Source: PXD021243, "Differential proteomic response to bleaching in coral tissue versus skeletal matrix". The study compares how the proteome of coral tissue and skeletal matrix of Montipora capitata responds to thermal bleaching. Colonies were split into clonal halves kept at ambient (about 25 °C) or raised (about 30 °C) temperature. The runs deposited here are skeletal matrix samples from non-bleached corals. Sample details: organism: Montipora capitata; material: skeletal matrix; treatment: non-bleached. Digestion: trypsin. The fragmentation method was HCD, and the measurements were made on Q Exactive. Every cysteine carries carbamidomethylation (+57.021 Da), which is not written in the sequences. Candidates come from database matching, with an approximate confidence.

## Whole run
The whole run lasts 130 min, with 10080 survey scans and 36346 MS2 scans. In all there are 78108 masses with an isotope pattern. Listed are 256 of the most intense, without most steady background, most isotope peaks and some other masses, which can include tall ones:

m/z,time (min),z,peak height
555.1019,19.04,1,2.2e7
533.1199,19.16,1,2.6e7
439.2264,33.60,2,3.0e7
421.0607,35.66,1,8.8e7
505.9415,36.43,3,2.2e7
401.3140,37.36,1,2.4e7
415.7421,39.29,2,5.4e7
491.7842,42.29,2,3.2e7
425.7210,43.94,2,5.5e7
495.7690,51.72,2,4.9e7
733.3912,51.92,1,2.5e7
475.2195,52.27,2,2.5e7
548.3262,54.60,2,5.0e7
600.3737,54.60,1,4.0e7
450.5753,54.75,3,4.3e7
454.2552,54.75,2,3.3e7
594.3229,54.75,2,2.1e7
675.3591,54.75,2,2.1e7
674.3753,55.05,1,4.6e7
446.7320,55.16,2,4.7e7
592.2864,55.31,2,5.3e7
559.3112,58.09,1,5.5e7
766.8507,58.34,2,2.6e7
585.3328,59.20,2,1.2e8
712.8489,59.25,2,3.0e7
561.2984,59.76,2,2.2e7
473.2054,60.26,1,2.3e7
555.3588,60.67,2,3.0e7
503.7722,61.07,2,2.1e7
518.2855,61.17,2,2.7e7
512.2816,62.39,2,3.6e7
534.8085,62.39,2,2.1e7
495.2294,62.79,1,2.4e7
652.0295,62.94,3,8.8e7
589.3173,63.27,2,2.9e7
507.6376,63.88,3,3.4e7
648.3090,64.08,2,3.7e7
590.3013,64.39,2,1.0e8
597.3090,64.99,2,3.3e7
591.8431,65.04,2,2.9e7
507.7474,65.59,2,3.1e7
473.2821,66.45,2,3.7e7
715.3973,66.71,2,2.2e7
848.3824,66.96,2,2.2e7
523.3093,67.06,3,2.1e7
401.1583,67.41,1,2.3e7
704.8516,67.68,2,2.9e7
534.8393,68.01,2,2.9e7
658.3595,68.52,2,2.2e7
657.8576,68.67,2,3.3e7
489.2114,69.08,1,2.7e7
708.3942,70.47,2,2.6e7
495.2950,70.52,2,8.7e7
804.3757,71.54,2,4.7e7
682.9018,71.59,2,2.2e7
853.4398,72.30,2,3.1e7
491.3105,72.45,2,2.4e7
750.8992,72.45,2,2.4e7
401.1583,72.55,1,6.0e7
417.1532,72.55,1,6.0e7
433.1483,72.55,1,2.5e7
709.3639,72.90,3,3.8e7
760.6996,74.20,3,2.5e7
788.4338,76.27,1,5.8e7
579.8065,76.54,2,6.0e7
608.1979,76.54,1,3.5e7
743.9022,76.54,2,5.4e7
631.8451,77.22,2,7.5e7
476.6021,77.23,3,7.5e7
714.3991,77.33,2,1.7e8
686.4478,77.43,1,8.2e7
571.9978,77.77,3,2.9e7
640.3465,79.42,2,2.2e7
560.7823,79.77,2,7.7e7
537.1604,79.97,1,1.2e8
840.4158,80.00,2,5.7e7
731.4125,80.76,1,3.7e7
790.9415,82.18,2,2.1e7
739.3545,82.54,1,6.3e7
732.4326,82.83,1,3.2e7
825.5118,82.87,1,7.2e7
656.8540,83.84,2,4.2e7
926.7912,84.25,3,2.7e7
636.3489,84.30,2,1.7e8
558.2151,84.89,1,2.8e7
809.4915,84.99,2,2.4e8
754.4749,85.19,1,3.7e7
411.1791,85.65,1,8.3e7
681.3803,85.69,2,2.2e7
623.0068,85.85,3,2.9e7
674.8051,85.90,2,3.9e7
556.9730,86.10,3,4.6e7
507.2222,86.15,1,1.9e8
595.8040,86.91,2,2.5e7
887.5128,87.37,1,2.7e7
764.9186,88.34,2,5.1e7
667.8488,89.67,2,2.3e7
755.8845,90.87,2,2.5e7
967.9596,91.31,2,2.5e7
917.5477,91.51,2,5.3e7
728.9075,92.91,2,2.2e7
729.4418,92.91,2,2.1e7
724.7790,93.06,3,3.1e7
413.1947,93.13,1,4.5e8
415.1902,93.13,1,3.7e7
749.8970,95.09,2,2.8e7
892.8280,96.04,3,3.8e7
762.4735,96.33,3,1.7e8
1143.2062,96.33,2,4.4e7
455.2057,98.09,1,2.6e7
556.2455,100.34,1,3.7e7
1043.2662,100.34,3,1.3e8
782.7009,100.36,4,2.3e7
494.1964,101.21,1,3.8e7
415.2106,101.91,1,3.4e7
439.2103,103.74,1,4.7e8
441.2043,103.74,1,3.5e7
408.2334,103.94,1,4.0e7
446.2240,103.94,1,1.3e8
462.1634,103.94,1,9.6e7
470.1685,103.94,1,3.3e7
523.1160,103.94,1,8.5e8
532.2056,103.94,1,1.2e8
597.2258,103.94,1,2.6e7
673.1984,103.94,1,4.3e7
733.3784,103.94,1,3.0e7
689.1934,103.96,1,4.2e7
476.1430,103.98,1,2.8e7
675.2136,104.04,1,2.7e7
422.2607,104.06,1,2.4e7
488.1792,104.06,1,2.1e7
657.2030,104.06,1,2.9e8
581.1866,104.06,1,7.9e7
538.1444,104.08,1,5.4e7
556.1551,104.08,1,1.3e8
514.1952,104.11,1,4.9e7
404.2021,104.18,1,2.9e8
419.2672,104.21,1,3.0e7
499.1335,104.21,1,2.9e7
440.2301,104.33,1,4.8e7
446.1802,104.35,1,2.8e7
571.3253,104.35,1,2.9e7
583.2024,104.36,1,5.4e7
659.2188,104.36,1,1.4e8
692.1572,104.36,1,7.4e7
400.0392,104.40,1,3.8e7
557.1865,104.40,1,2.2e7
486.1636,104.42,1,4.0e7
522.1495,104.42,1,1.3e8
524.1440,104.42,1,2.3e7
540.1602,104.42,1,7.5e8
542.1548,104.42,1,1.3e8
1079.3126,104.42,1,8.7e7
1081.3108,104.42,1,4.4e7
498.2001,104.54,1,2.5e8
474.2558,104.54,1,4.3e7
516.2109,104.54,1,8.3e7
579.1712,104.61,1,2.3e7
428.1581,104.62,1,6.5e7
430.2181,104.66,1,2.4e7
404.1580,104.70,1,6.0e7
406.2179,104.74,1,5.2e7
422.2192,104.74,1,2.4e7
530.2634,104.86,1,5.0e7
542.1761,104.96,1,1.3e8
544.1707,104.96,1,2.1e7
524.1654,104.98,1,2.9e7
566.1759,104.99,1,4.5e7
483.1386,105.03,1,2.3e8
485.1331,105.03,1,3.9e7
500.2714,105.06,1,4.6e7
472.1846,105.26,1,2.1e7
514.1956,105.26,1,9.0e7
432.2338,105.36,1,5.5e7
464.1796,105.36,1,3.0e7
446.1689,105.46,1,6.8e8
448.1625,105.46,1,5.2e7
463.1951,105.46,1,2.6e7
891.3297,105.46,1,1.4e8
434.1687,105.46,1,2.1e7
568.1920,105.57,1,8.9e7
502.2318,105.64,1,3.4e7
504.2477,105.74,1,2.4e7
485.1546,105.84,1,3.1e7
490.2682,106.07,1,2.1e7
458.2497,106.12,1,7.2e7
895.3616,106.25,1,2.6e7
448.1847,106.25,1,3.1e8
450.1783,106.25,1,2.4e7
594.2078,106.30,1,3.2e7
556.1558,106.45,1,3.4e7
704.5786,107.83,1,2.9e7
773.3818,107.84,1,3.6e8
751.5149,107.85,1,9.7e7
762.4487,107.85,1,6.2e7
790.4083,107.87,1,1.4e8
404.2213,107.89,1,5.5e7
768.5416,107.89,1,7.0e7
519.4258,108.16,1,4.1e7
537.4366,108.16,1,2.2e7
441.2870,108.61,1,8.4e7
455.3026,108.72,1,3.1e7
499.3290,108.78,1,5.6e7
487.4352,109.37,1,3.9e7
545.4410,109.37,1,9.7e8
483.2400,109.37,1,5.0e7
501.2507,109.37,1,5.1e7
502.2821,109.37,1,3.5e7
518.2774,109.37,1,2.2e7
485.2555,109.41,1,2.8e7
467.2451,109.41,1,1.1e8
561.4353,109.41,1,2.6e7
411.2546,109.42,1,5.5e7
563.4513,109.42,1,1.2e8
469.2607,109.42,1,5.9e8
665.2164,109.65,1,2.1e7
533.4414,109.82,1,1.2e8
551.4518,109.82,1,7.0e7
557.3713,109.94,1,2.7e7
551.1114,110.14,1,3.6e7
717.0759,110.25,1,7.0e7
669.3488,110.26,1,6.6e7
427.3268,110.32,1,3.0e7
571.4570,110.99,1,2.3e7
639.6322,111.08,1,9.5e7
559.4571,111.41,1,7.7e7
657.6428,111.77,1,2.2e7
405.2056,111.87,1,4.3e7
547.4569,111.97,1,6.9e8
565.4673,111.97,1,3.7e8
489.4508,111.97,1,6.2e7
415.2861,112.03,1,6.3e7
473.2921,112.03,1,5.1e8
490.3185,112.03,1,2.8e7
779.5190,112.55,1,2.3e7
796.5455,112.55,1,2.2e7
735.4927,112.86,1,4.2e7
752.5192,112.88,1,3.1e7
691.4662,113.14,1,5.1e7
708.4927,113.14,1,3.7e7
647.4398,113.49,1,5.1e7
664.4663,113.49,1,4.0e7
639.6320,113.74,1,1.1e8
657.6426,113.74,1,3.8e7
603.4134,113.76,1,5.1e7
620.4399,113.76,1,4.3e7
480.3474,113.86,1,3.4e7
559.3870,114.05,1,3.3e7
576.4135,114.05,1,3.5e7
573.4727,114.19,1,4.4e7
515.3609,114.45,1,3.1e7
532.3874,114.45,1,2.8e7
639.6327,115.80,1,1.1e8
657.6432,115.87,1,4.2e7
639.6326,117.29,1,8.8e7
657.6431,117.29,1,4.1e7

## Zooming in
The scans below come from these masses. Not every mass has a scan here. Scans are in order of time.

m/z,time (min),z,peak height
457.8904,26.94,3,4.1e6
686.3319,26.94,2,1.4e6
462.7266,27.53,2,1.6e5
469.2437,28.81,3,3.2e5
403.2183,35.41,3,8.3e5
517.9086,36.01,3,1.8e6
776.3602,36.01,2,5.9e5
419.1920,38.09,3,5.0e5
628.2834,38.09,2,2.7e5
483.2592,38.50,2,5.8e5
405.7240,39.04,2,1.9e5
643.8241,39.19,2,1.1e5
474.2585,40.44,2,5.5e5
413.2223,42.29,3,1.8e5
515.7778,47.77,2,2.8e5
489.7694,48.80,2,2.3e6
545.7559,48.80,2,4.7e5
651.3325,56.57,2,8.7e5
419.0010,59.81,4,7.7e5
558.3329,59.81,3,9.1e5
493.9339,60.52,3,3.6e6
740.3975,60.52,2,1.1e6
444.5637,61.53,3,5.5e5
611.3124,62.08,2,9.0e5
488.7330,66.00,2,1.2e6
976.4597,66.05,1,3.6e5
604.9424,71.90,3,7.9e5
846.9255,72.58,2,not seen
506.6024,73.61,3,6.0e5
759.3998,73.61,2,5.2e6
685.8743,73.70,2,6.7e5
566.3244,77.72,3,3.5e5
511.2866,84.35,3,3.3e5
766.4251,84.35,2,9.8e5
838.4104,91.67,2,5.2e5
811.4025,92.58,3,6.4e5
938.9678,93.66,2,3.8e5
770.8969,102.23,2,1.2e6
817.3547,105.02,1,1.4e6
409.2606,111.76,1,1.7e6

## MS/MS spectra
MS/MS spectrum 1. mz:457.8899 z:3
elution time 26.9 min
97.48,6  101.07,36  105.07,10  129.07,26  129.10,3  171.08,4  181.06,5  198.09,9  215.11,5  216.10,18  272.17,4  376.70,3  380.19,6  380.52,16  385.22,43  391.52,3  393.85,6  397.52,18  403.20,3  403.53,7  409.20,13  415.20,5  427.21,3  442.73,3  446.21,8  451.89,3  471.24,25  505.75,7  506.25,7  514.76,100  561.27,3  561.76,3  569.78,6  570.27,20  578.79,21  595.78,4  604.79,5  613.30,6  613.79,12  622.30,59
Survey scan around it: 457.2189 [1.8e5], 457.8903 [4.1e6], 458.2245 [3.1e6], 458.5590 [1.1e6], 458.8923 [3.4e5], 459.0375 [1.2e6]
Best match: GASQSGDHFGRPR - confident
What each peak is: 272.17 is y2, 385.22 is y6²⁺, 442.73 is y7²⁺, 471.24 is y8²⁺, 514.76 is y9²⁺, 578.79 is y10²⁺, 622.30 is y11²⁺, 415.20 is y11³⁺, 129.07 is b2, 216.10 is b3, 376.70 is y6-NH3²⁺, 505.75 is y9-H2O²⁺, 506.25 is y9-NH3²⁺, 569.78 is y10-H2O²⁺, 570.27 is y10-NH3²⁺, 613.30 is y11-H2O²⁺, 613.79 is y11-NH3²⁺, 198.09 is b3-H2O, 101.07 is a2, 451.89 is precursor-H2O³⁺

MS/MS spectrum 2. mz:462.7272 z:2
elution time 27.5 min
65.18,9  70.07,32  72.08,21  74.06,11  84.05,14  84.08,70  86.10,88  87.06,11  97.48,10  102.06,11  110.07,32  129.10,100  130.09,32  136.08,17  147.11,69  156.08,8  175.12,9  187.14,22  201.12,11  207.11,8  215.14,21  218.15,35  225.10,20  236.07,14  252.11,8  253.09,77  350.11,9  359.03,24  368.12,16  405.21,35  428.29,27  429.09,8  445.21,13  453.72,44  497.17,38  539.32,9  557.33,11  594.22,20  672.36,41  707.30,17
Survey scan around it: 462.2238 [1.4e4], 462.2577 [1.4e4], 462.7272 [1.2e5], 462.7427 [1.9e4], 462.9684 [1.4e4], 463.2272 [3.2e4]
Best match: DHDEPLAK - confident
What each peak is: 147.11 is y1, 218.15 is y2, 428.29 is y4, 557.33 is y5, 672.36 is y6, 405.21 is y7²⁺, 253.09 is b2, 368.12 is b3, 497.17 is b4, 594.22 is b5, 707.30 is b6, 129.10 is y1-H2O, 130.09 is y1-NH3, 201.12 is y2-NH3, 539.32 is y5-H2O, 350.11 is b3-H2O, 225.10 is a2, 453.72 is precursor-H2O²⁺, 70.07 is imm P, 84.05 is imm E-H2O, 84.08 is imm K-NH3, 86.10 is imm L/I, 102.06 is imm E, 110.07 is imm H

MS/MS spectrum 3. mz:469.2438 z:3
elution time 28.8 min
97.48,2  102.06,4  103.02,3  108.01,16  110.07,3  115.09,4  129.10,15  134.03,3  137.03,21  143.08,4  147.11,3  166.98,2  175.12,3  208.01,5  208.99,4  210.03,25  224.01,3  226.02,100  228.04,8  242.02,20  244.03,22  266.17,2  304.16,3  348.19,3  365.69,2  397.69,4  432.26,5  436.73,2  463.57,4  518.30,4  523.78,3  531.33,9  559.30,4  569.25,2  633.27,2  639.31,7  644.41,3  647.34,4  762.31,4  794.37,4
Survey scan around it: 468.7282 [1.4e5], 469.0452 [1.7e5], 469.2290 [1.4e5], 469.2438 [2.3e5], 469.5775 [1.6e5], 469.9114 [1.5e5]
Best match: KCAGSEEIVKER - fairly confident
What each peak is: 175.12 is y1, 304.16 is y2, 432.26 is y3, 531.33 is y4, 266.17 is y4²⁺, 644.41 is y5, 523.78 is y9²⁺, 559.30 is y10²⁺, 639.31 is y11²⁺, 633.27 is b6, 762.31 is b7, 463.57 is precursor-NH3³⁺, 102.06 is imm E

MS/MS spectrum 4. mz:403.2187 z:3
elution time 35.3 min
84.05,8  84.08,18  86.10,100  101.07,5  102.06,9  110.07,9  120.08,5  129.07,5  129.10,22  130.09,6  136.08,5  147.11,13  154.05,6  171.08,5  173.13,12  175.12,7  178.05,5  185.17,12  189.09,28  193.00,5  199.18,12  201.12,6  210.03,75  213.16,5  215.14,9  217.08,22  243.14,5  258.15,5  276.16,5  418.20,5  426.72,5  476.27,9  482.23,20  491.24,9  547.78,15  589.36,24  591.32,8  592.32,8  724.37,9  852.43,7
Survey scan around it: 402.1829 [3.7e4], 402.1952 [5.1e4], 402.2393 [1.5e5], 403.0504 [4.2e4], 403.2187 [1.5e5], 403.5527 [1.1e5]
Best match: ILEQEEYRK - confident
What each peak is: 147.11 is y1, 724.37 is y5, 852.43 is y6, 426.72 is y6²⁺, 491.24 is y7²⁺, 547.78 is y8²⁺, 129.10 is y1-H2O, 130.09 is y1-NH3, 418.20 is y6-NH3²⁺, 482.23 is y7-H2O²⁺, 199.18 is a2, 84.05 is imm E-H2O, 84.08 is imm K-NH3, 86.10 is imm L/I, 101.07 is imm Q, 102.06 is imm E, 136.08 is imm Y

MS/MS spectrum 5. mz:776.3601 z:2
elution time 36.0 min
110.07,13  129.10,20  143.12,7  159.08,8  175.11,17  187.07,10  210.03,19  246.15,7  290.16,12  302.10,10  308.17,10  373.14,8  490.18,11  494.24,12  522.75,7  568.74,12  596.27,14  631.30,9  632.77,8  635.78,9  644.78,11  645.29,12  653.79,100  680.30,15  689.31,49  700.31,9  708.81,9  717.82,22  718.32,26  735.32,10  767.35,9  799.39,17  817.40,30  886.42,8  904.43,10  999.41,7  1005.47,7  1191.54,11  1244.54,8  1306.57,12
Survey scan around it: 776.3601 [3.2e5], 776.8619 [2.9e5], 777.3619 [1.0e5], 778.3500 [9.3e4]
Best match: GIHGEHSVSTGEDAGV - confident
What each peak is: 175.11 is y2, 246.15 is y3, 735.32 is y8, 1244.54 is y13, 308.17 is b3, 494.24 is b5, 631.30 is b6, 817.40 is b8, 904.43 is b9, 1005.47 is b10, 1191.54 is b12, 596.27 is b12²⁺, 1306.57 is b13, 653.79 is b13²⁺, 689.31 is b14²⁺, 717.82 is b15²⁺, 290.16 is b3-H2O, 700.31 is b7-H2O, 799.39 is b8-H2O, 886.42 is b9-H2O, 522.75 is b11-H2O²⁺, 644.78 is b13-H2O²⁺, 680.30 is b14-H2O²⁺, 708.81 is b15-H2O²⁺, 143.12 is a2, 767.35 is precursor-H2O²⁺, 159.08 is internal TG, 187.07 is internal GE, 302.10 is internal GED, 373.14 is internal GEDA, 110.07 is imm H, 645.29 is b13-H2O²⁺ M+1, 718.32 is b15²⁺ M+1

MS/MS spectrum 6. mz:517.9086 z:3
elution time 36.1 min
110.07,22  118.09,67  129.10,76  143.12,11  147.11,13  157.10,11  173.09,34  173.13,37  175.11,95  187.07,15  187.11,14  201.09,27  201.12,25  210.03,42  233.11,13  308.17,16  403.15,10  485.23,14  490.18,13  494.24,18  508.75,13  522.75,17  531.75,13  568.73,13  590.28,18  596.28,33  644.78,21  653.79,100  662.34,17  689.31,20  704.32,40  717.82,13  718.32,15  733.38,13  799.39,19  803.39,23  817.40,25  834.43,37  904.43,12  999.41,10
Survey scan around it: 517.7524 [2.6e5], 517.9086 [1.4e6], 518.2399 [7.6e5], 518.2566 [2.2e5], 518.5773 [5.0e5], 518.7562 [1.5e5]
Same neutral mass as scan 5, at another charge and at about the same time. The peaks in common include that scan's b5, b8, b9, b12²⁺, b13²⁺, b14²⁺, b15²⁺ and y2.
Best match: GIHGEHSVSTGEDAGV - confident
What each peak is: 118.09 is y1, 175.11 is y2, 308.17 is b3, 494.24 is b5, 817.40 is b8, 904.43 is b9, 531.75 is b11²⁺, 596.28 is b12²⁺, 653.79 is b13²⁺, 689.31 is b14²⁺, 717.82 is b15²⁺, 157.10 is y2-H2O, 799.39 is b8-H2O, 522.75 is b11-H2O²⁺, 644.78 is b13-H2O²⁺, 143.12 is a2, 187.07 is internal GE, 187.11 is internal SV, 403.15 is internal TGED, 110.07 is imm H, 718.32 is b15²⁺ M+1

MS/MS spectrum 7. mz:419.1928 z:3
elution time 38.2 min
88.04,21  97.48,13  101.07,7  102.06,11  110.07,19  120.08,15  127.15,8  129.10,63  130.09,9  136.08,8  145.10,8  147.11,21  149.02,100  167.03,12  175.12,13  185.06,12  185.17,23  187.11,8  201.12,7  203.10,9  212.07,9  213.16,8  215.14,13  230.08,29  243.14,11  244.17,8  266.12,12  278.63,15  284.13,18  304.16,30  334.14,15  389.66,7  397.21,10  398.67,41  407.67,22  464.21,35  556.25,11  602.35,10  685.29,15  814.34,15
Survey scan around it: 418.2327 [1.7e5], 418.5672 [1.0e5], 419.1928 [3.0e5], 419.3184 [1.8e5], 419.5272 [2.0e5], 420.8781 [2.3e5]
Best match: DNVLEEHDER - confident
What each peak is: 175.12 is y1, 304.16 is y2, 556.25 is y4, 278.63 is y4²⁺, 685.29 is y5, 814.34 is y6, 407.67 is y6²⁺, 464.21 is y7²⁺, 230.08 is b2, 334.14 is y5-H2O²⁺, 398.67 is y6-H2O²⁺, 212.07 is b2-H2O, 88.04 is a1, 102.06 is imm E, 110.07 is imm H

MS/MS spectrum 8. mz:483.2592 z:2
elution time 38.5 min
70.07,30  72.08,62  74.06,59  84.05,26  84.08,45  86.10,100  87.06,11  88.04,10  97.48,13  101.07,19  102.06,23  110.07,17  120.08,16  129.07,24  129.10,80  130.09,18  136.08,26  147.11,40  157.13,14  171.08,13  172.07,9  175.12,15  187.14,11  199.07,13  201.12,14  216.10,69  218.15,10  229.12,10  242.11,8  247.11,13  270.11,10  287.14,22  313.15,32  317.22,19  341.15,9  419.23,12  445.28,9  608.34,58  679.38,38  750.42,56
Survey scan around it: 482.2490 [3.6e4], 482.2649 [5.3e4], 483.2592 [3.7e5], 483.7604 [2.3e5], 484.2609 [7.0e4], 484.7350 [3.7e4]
Best match: TNAAYQGLK - confident
What each peak is: 147.11 is y1, 317.22 is y3, 445.28 is y4, 608.34 is y5, 679.38 is y6, 750.42 is y7, 216.10 is b2, 287.14 is b3, 129.10 is y1-H2O, 130.09 is y1-NH3, 199.07 is b2-NH3, 270.11 is b3-NH3, 341.15 is b4-NH3, 74.06 is a1, 84.05 is imm Q-NH3, 84.08 is imm K-NH3, 86.10 is imm L/I, 87.06 is imm N, 101.07 is imm Q, 136.08 is imm Y

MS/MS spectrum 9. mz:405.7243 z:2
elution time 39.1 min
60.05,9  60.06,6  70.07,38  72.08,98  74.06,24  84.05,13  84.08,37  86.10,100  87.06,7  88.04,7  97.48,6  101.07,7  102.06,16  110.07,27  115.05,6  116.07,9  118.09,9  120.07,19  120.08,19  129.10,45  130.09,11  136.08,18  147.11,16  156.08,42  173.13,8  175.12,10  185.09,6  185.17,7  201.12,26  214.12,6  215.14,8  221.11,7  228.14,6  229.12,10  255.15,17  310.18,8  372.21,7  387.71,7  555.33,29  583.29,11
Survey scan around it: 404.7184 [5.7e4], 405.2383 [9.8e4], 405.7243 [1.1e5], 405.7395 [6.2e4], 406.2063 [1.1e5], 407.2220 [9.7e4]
Best match: KSQVFTT - doubtful
What each peak is: 120.07 is y1, 221.11 is y2, 102.06 is y1-H2O, 60.05 is imm S, 72.08 is imm V, 74.06 is imm T, 84.05 is imm Q-NH3, 84.08 is imm K-NH3, 101.07 is imm Q, 120.08 is imm F

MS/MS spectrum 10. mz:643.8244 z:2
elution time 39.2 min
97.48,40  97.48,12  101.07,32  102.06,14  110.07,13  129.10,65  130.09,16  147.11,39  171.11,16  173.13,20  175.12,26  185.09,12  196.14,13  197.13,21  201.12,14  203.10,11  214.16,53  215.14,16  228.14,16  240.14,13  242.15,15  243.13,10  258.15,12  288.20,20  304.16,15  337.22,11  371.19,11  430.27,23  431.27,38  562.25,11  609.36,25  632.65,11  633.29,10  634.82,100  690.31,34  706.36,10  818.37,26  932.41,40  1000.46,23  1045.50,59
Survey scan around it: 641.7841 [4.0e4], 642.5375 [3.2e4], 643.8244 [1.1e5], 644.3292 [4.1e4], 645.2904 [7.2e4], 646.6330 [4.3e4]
Best match: QILNQGAEEER - confident
What each peak is: 175.12 is y1, 304.16 is y2, 562.25 is y4, 633.29 is y5, 690.31 is y6, 818.37 is y7, 932.41 is y8, 1045.50 is y9, 242.15 is b2, 337.22 is b3-H2O, 101.07 is a1, 214.16 is a2, 634.82 is precursor-H2O²⁺, 228.14 is internal LN, 102.06 is imm E

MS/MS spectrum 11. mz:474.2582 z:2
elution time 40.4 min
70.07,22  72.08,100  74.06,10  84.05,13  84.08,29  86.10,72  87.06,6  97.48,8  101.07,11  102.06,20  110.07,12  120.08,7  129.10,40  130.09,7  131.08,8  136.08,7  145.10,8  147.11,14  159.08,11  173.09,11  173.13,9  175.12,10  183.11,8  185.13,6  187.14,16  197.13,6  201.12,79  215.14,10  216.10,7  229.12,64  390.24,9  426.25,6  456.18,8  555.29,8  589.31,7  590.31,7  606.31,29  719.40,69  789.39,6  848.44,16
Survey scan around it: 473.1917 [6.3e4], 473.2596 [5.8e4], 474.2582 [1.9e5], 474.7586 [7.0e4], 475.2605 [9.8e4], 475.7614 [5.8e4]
Best match: VELSEGSVK - confident
What each peak is: 147.11 is y1, 390.24 is y4, 606.31 is y6, 719.40 is y7, 848.44 is y8, 229.12 is b2, 129.10 is y1-H2O, 130.09 is y1-NH3, 201.12 is a2, 72.08 is imm V, 84.05 is imm E-H2O, 84.08 is imm K-NH3, 86.10 is imm L/I, 102.06 is imm E

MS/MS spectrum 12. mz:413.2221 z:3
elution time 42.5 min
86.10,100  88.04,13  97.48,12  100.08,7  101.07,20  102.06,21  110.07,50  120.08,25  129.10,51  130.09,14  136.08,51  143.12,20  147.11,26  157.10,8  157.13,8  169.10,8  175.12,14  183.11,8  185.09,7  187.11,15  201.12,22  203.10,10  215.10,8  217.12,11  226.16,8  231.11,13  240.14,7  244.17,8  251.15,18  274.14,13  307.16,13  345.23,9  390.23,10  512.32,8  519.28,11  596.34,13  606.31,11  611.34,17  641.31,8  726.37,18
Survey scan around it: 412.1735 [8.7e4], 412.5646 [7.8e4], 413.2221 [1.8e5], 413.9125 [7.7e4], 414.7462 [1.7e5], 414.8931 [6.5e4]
Best match: none found

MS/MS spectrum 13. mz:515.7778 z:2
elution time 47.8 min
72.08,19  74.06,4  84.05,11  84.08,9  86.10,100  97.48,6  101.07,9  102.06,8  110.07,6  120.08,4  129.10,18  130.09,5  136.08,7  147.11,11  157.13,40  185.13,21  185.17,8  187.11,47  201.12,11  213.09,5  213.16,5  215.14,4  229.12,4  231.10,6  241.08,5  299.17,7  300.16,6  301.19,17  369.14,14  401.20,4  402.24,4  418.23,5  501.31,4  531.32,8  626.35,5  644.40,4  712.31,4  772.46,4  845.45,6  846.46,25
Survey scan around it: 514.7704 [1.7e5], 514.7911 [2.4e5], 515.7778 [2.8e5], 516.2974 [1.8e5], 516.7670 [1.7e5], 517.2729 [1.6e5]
Best match: EEQILEAAK - confident
What each peak is: 147.11 is y1, 418.23 is y4, 531.32 is y5, 644.40 is y6, 772.46 is y7, 129.10 is y1-H2O, 130.09 is y1-NH3, 201.12 is y2-NH3, 401.20 is y4-NH3, 241.08 is b2-H2O, 369.14 is b3-H2O, 102.06 is a1, 231.10 is a2, 84.05 is imm E-H2O, 84.08 is imm K-NH3, 86.10 is imm L/I, 101.07 is imm Q

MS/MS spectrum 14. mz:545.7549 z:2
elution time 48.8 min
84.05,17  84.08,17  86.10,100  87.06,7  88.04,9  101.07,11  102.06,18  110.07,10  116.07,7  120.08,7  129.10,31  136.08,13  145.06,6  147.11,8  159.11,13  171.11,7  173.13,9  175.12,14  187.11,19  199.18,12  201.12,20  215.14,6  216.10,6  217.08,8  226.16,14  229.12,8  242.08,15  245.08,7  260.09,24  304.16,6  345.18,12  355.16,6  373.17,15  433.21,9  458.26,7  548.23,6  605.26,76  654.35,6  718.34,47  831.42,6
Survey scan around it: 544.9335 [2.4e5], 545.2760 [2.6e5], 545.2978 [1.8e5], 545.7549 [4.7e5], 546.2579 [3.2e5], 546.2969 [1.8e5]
Best match: GSDLLGDEER - confident
What each peak is: 175.12 is y1, 304.16 is y2, 433.21 is y3, 548.23 is y4, 605.26 is y5, 718.34 is y6, 831.42 is y7, 145.06 is b2, 260.09 is b3, 373.17 is b4, 242.08 is b3-H2O, 355.16 is b4-H2O, 345.18 is a4, 171.11 is internal LG, 201.12 is internal DL-CO, 217.08 is internal DE-CO, 229.12 is internal DL, 245.08 is internal DE, 84.05 is imm E-H2O, 86.10 is imm L/I, 88.04 is imm D, 102.06 is imm E

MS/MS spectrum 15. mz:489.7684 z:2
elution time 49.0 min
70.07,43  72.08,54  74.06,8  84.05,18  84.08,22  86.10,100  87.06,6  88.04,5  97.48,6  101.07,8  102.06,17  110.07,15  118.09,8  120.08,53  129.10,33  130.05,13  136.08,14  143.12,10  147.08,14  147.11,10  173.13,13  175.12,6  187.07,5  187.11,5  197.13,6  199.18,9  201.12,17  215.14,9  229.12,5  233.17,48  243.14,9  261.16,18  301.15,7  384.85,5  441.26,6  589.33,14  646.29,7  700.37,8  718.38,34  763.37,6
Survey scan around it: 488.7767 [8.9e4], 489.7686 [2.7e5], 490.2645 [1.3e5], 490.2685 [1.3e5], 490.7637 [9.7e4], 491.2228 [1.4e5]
Best match: FLESAGINK - fairly confident
What each peak is: 147.11 is y1, 589.33 is y6, 261.16 is b2, 718.38 is b7, 129.10 is y1-H2O, 243.14 is y5-NH3²⁺, 700.37 is b7-H2O, 233.17 is a2, 84.05 is imm E-H2O, 84.08 is imm K-NH3, 86.10 is imm L/I, 87.06 is imm N, 102.06 is imm E, 120.08 is imm F

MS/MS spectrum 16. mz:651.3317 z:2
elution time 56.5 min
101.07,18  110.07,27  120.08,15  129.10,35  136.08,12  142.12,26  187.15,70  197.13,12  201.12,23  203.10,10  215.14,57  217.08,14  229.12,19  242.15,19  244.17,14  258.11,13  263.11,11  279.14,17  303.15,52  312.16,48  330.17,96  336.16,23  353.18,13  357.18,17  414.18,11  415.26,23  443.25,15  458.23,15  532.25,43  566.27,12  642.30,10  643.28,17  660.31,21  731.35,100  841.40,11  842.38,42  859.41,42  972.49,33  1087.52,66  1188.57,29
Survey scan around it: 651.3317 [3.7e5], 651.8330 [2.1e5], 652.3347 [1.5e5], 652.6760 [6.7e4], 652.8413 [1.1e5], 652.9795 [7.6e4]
Best match: ITDLQAQTQHF - confident
What each peak is: 303.15 is y2, 532.25 is y4, 660.31 is y5, 731.35 is y6, 859.41 is y7, 972.49 is y8, 1087.52 is y9, 1188.57 is y10, 215.14 is b2, 330.17 is b3, 443.25 is b4, 414.18 is y3-NH3, 642.30 is y5-H2O, 643.28 is y5-NH3, 841.40 is y7-H2O, 842.38 is y7-NH3, 197.13 is b2-H2O, 312.16 is b3-H2O, 187.15 is a2, 415.26 is a4, 201.12 is internal DL-CO, 217.08 is internal TD, 229.12 is internal DL, 242.15 is internal LQ, 357.18 is internal DLQ, 458.23 is internal TDLQ, 101.07 is imm Q, 110.07 is imm H, 120.08 is imm F

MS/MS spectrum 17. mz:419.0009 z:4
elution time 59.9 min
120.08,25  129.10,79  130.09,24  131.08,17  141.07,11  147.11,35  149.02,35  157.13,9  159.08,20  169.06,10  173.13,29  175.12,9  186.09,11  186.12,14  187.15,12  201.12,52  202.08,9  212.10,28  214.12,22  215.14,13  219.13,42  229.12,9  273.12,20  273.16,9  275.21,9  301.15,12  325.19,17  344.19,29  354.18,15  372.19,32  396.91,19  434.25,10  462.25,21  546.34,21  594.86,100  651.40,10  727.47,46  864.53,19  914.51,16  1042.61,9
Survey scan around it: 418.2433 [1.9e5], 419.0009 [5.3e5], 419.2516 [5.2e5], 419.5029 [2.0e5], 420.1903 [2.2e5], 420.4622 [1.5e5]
Best match: ASGGVLPNIHPELLKK - confident
What each peak is: 147.11 is y1, 275.21 is y2, 727.47 is y6, 864.53 is y7, 546.34 is y9²⁺, 594.86 is y10²⁺, 396.91 is y10³⁺, 651.40 is y11²⁺, 159.08 is b2, 273.12 is b4, 372.19 is b5, 129.10 is y1-H2O, 130.09 is y1-NH3, 141.07 is b2-H2O, 354.18 is b5-H2O, 131.08 is a2, 344.19 is a5, 202.08 is internal SGG, 212.10 is internal PN, 214.12 is internal GGV, 301.15 is internal SGGV, 325.19 is internal LPN, 462.25 is internal PNIH

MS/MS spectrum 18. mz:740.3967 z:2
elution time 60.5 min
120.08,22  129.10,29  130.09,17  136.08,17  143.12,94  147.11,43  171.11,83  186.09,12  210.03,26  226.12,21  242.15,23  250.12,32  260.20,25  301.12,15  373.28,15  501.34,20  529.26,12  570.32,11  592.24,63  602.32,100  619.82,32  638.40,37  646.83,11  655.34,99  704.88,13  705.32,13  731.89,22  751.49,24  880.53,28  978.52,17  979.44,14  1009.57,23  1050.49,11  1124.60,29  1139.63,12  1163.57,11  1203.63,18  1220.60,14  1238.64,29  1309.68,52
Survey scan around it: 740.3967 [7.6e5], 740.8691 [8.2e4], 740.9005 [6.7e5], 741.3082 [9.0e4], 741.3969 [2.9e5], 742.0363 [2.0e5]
Best match: AVANDEELHQLLK - confident
What each peak is: 147.11 is y1, 260.20 is y2, 373.28 is y3, 501.34 is y4, 638.40 is y5, 751.49 is y6, 880.53 is y7, 1009.57 is y8, 1124.60 is y9, 1238.64 is y10, 619.82 is y10²⁺, 1309.68 is y11, 655.34 is y11²⁺, 704.88 is y12²⁺, 171.11 is b2, 242.15 is b3, 1220.60 is b11, 129.10 is y1-H2O, 130.09 is y1-NH3, 646.83 is y11-NH3²⁺, 143.12 is a2, 731.89 is precursor-NH3²⁺, 186.09 is internal AN, 301.12 is internal AND

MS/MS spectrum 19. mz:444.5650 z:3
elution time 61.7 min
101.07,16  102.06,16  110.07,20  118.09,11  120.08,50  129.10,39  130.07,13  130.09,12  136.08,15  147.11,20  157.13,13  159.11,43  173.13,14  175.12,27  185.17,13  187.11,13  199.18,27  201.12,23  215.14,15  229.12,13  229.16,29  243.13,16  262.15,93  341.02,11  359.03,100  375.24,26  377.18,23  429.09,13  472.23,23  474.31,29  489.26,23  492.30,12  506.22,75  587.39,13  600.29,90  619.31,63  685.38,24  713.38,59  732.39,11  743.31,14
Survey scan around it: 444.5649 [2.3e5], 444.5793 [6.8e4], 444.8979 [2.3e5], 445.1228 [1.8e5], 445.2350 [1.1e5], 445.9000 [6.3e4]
Best match: EIEDLLLEDSR - confident
What each peak is: 175.12 is y1, 262.15 is y2, 377.18 is y3, 506.22 is y4, 619.31 is y5, 732.39 is y6, 243.13 is b2, 600.29 is b5, 713.38 is b6, 102.06 is a1, 215.14 is a2, 685.38 is a6, 201.12 is internal DL-CO, 229.12 is internal DL

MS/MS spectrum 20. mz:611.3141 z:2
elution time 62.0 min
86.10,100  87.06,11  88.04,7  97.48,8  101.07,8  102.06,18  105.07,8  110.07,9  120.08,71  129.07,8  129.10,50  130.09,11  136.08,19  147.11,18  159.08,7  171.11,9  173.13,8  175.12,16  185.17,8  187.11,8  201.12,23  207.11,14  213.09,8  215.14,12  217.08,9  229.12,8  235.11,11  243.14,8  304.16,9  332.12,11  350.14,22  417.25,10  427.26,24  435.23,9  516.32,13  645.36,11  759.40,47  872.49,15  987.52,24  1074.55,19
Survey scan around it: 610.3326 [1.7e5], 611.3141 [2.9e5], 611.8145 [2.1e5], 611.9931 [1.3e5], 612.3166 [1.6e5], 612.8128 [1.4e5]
Best match: FSDINEVIER - confident
What each peak is: 175.12 is y1, 304.16 is y2, 417.25 is y3, 516.32 is y4, 645.36 is y5, 759.40 is y6, 872.49 is y7, 987.52 is y8, 1074.55 is y9, 235.11 is b2, 350.14 is b3, 332.12 is b3-H2O, 207.11 is a2, 201.12 is internal DI-CO, 215.14 is internal IE-CO, 229.12 is internal DI, 243.14 is internal IE, 86.10 is imm L/I, 87.06 is imm N, 88.04 is imm D, 102.06 is imm E, 120.08 is imm F

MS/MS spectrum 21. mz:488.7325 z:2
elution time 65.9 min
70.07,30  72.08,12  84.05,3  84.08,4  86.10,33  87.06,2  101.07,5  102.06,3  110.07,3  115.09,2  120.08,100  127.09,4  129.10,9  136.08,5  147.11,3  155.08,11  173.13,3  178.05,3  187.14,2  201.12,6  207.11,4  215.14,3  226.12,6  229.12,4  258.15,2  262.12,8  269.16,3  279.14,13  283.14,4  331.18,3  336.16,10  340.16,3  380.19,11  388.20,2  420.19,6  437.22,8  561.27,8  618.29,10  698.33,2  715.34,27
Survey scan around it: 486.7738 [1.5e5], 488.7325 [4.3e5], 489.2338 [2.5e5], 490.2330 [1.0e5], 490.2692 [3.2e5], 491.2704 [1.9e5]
Best match: GGFPGPQGPY - confident
What each peak is: 279.14 is y2, 336.16 is y3, 561.27 is y5, 618.29 is y6, 715.34 is y7, 262.12 is b3, 698.33 is b8, 87.06 is a2, 127.09 is internal PG-CO, 155.08 is internal PG, 226.12 is internal PQ, 283.14 is internal GPQ, 340.16 is internal GPQG, 380.19 is internal PGPQ, 437.22 is internal PGPQG, 70.07 is imm P, 84.05 is imm Q-NH3, 101.07 is imm Q, 120.08 is imm F, 136.08 is imm Y

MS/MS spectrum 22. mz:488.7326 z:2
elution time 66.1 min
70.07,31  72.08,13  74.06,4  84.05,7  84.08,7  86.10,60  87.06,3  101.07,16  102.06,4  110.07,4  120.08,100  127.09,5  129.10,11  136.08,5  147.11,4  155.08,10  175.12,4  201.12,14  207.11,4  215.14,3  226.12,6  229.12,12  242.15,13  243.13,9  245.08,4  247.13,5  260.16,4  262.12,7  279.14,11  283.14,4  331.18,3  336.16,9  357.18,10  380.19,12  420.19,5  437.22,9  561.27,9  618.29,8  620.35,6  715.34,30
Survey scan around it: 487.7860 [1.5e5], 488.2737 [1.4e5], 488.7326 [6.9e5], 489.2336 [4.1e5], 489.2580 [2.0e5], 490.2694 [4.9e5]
The same precursor as scan 21 and at about the same time. Shared peaks include that scan's b3, y2, y3, y5, y6 and y7.
Best match: GGFPGPQGPY - confident
What each peak is: 279.14 is y2, 336.16 is y3, 561.27 is y5, 618.29 is y6, 715.34 is y7, 262.12 is b3, 87.06 is a2, 127.09 is internal PG-CO, 155.08 is internal PG, 226.12 is internal PQ, 283.14 is internal GPQ, 380.19 is internal PGPQ, 437.22 is internal PGPQG, 70.07 is imm P, 84.05 is imm Q-NH3, 101.07 is imm Q, 120.08 is imm F, 136.08 is imm Y

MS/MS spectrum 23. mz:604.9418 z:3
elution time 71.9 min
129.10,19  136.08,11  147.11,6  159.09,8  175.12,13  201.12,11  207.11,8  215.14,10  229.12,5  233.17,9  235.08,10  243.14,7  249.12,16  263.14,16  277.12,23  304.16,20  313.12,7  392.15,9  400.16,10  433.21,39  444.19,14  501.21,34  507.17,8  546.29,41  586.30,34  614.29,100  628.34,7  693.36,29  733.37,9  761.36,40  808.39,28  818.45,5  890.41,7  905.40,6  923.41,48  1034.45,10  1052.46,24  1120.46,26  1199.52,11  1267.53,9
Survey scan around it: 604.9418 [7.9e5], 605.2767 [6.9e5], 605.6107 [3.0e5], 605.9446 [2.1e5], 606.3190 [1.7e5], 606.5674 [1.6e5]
Best match: RGDDGIFEDDFIEER - confident
What each peak is: 175.12 is y1, 304.16 is y2, 433.21 is y3, 546.29 is y4, 693.36 is y5, 808.39 is y6, 923.41 is y7, 1052.46 is y8, 1199.52 is y9, 444.19 is b4, 501.21 is b5, 614.29 is b6, 761.36 is b7, 890.41 is b8, 1120.46 is b10, 1267.53 is b11, 905.40 is y7-H2O, 1034.45 is y8-H2O, 586.30 is a6, 733.37 is a7, 215.14 is internal IE-CO, 243.14 is internal IE, 249.12 is internal FE-CO, 277.12 is internal FE, 392.15 is internal FED, 507.17 is internal FEDD

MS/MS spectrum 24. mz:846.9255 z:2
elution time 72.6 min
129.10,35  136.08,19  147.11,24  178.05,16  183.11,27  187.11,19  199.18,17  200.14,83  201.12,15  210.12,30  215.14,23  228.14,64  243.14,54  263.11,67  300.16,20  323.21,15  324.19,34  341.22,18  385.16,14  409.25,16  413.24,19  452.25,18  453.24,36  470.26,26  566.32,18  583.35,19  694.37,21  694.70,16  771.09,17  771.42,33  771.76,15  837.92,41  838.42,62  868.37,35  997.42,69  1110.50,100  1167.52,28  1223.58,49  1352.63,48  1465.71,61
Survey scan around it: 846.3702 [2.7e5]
Best match: QVIEILENDDDYVK - confident
What each peak is: 147.11 is y1, 409.25 is y3, 868.37 is y7, 997.42 is y8, 1110.50 is y9, 1223.58 is y10, 1352.63 is y11, 1465.71 is y12, 228.14 is b2, 341.22 is b3, 470.26 is b4, 583.35 is b5, 129.10 is y1-H2O, 210.12 is b2-H2O, 323.21 is b3-H2O, 324.19 is b3-NH3, 452.25 is b4-H2O, 453.24 is b4-NH3, 566.32 is b5-NH3, 200.14 is a2, 837.92 is precursor-H2O²⁺, 215.14 is internal IE-CO, 243.14 is internal IE, 136.08 is imm Y, 838.42 is precursor-H2O²⁺ M+1

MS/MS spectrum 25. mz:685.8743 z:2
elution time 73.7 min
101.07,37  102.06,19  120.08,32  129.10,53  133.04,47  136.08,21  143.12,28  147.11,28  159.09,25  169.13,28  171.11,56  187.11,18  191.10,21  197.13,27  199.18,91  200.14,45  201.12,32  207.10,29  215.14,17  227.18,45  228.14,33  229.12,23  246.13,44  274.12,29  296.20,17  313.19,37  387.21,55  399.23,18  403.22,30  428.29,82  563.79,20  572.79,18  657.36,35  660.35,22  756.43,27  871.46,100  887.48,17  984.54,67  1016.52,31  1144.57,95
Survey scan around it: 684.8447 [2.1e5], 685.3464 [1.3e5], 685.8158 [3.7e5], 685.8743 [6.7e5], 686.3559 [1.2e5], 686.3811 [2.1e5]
Best match: ILCIDVNDPLAK - confident
What each peak is: 147.11 is y1, 428.29 is y4, 657.36 is y6, 756.43 is y7, 871.46 is y8, 984.54 is y9, 1144.57 is y10, 572.79 is y10²⁺, 227.18 is b2, 387.21 is b3, 129.10 is y1-H2O, 200.14 is y2-H2O, 201.12 is y2-NH3, 563.79 is y10-H2O²⁺, 199.18 is a2, 229.12 is internal ID, 246.13 is internal LC-CO, 274.12 is internal LC, 133.04 is imm C(cam)

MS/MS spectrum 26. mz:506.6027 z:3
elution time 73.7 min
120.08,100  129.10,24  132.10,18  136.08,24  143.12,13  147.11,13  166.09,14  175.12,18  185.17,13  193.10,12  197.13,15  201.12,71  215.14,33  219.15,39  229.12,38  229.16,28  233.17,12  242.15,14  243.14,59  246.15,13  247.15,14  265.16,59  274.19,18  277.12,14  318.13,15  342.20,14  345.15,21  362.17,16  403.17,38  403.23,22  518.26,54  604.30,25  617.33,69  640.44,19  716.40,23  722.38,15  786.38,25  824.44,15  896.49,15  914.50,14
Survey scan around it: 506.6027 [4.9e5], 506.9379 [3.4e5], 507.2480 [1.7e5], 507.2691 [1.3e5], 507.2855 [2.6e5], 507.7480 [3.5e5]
Best match: FVDLEPTVVDEVR - confident
What each peak is: 175.12 is y1, 274.19 is y2, 403.23 is y3, 518.26 is y4, 617.33 is y5, 716.40 is y6, 914.50 is y8, 247.15 is b2, 362.17 is b3, 604.30 is b5, 896.49 is y8-H2O, 219.15 is a2, 120.08 is imm F

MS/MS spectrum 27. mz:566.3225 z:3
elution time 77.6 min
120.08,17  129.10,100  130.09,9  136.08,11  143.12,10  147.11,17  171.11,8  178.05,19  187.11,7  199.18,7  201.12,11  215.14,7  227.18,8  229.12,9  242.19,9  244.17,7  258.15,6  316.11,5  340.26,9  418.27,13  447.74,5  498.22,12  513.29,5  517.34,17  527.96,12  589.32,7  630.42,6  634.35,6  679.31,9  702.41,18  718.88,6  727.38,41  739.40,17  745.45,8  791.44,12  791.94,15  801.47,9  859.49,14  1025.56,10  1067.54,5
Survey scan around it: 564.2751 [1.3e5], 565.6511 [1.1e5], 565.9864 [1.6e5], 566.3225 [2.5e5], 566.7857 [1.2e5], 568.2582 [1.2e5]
Best match: IKADEISHVIAELEK isolated at M+2 - confident
What each peak is: 147.11 is y1, 589.32 is y5, 702.41 is y6, 801.47 is y7, 1025.56 is y9, 513.29 is y9²⁺, 634.35 is y11²⁺, 727.38 is y13²⁺, 791.44 is y14²⁺, 527.96 is y14³⁺, 242.19 is b2, 447.74 is b8²⁺, 129.10 is y1-H2O, 130.09 is y1-NH3, 258.15 is y2-H2O, 739.40 is b7-H2O, 316.11 is internal ADE, 791.94 is y14²⁺ M+1

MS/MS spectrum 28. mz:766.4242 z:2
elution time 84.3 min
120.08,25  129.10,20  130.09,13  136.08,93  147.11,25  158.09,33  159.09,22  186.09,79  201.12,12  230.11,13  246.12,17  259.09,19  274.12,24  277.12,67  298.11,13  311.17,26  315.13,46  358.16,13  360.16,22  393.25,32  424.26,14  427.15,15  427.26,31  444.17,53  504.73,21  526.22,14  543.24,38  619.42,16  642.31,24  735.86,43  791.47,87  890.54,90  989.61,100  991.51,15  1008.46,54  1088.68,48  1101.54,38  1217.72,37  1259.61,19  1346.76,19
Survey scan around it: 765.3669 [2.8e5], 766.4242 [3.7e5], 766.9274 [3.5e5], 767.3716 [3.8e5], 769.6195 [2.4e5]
Best match: NAEEVVVGDIIFVK - confident
What each peak is: 147.11 is y1, 393.25 is y3, 619.42 is y5, 791.47 is y7, 890.54 is y8, 989.61 is y9, 1088.68 is y10, 1217.72 is y11, 1346.76 is y12, 186.09 is b2, 315.13 is b3, 444.17 is b4, 543.24 is b5, 642.31 is b6, 129.10 is y1-H2O, 130.09 is y1-NH3, 298.11 is b3-NH3, 427.15 is b4-NH3, 526.22 is b5-NH3, 158.09 is a2, 259.09 is internal EE, 358.16 is internal EEV, 427.26 is internal EVVV, 120.08 is imm F

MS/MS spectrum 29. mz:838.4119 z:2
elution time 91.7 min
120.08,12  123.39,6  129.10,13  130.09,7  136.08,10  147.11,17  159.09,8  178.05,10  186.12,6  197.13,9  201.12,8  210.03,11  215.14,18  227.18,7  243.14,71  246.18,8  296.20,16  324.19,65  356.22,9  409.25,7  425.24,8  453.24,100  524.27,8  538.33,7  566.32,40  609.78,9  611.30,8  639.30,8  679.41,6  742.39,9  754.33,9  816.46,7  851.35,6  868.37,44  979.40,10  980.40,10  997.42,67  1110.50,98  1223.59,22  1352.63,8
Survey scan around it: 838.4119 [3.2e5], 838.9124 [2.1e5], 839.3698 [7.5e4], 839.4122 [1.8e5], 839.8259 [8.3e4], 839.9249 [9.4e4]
Compared with scan 24, this peptide measures about 17.03 Da lighter. Shared peaks include that scan's y1, y3, y7, y8, y9, y10 and y11. Moved by the same mass: scan 24's b3 to 324.19, b4 to 453.24, b5 to 566.32.
Best match: [Gln->pyro-Glu]-QVIEILENDDDYVK - confident
What each peak is: 147.11 is y1, 246.18 is y2, 409.25 is y3, 524.27 is y4, 639.30 is y5, 754.33 is y6, 868.37 is y7, 997.42 is y8, 1110.50 is y9, 1223.59 is y10, 1352.63 is y11, 324.19 is b3, 453.24 is b4, 566.32 is b5, 679.41 is b6, 129.10 is y1-H2O, 130.09 is y1-NH3, 851.35 is y7-NH3, 979.40 is y8-H2O, 980.40 is y8-NH3, 296.20 is a3, 425.24 is a4, 538.33 is a5, 215.14 is internal IE-CO, 227.18 is internal IL, 243.14 is internal IE, 356.22 is internal IEI, 136.08 is imm Y

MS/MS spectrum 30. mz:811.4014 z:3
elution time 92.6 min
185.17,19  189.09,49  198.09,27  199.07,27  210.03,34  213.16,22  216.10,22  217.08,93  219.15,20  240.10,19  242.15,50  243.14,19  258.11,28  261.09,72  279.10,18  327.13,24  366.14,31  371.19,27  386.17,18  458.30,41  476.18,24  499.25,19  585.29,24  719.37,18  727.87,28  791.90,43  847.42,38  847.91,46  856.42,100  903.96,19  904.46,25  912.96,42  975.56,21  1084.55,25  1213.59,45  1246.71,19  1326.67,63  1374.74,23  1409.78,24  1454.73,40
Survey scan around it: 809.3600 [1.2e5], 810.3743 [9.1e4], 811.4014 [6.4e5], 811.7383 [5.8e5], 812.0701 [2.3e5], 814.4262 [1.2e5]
Best match: no peptide assigned

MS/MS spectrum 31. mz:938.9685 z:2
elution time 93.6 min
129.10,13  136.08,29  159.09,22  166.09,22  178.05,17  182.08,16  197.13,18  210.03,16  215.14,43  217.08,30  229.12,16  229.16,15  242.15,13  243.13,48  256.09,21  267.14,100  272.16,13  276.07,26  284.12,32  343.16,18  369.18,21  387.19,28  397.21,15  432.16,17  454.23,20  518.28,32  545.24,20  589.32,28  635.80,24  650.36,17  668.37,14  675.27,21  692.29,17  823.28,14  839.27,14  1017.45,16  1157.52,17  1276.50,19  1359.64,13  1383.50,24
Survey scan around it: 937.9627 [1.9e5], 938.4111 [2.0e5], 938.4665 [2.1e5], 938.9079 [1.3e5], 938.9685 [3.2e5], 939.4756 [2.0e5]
Best match: LDNYDAPDIASIAIGSEL - fairly confident
What each peak is: 518.28 is y5, 589.32 is y6, 229.12 is b2, 343.16 is b3, 692.29 is b6, 1017.45 is b9, 1359.64 is b13, 243.13 is y2-H2O, 387.19 is y4-H2O, 675.27 is b6-NH3, 1157.52 is b11-H2O, 242.15 is internal AIG, 272.16 is internal IAS, 284.12 is internal DAP, 397.21 is internal APDI, 136.08 is imm Y

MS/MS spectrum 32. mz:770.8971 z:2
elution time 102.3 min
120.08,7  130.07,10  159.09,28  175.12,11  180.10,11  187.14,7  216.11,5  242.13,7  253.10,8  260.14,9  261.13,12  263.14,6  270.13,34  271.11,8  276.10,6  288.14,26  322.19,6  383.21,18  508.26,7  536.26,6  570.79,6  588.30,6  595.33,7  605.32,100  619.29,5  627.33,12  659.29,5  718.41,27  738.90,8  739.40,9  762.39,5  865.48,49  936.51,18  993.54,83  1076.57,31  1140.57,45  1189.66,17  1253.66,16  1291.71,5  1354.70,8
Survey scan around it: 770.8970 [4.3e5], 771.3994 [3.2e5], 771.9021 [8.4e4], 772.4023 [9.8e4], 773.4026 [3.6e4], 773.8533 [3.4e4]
Best match: WTIM[Oxidation]GAFLPWFR - confident
What each peak is: 175.12 is y1, 322.19 is y2, 508.26 is y3, 605.32 is y4, 718.41 is y5, 865.48 is y6, 936.51 is y7, 993.54 is y8, 1140.57 is y9, 570.79 is y9²⁺, 1253.66 is y10, 627.33 is y10²⁺, 1354.70 is y11, 288.14 is b2, 588.30 is y4-NH3, 1076.57 is y9-CH4SO, 1189.66 is y10-CH4SO, 595.33 is y10-CH4SO²⁺, 270.13 is b2-H2O, 383.21 is b3-H2O, 260.14 is a2, 738.90 is precursor-CH4SO²⁺, 762.39 is precursor-NH3²⁺, 261.13 is internal IM[Oxidation], 276.10 is internal M[Oxidation]GA, 120.08 is imm F, 159.09 is imm W, 739.40 is precursor-CH4SO²⁺ M+1

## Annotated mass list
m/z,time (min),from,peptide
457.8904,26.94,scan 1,GASQSGDHFGRPR
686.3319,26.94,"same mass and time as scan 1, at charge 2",GASQSGDHFGRPR
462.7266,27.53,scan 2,DHDEPLAK
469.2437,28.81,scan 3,KCAGSEEIVKER
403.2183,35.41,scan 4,ILEQEEYRK
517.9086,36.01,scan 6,GIHGEHSVSTGEDAGV
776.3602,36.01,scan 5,GIHGEHSVSTGEDAGV
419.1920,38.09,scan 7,DNVLEEHDER
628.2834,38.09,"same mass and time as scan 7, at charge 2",DNVLEEHDER
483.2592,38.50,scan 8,TNAAYQGLK
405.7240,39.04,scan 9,KSQVFTT (only a guess)
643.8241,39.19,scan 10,QILNQGAEEER
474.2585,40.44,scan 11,VELSEGSVK
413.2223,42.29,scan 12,unlabelled
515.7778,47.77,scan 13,EEQILEAAK
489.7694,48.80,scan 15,FLESAGINK
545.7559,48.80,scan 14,GSDLLGDEER
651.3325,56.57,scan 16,ITDLQAQTQHF
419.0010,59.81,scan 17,ASGGVLPNIHPELLKK
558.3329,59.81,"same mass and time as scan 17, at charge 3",ASGGVLPNIHPELLKK
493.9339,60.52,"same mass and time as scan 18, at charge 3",AVANDEELHQLLK
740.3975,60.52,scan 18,AVANDEELHQLLK
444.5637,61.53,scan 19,EIEDLLLEDSR
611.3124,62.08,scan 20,FSDINEVIER
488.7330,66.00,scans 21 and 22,GGFPGPQGPY
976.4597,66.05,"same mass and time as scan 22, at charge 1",GGFPGPQGPY
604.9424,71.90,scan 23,RGDDGIFEDDFIEER
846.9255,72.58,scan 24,QVIEILENDDDYVK
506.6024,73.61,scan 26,FVDLEPTVVDEVR
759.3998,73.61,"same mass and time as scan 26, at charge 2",FVDLEPTVVDEVR
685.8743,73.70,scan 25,ILCIDVNDPLAK
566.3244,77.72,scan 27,IKADEISHVIAELEK isolated at M+2
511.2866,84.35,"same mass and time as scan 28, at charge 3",NAEEVVVGDIIFVK
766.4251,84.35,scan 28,NAEEVVVGDIIFVK
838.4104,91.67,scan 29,[Gln->pyro-Glu]-QVIEILENDDDYVK
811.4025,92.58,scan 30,unlabelled
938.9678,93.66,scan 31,LDNYDAPDIASIAIGSEL
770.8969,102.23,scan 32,WTIM[Oxidation]GAFLPWFR
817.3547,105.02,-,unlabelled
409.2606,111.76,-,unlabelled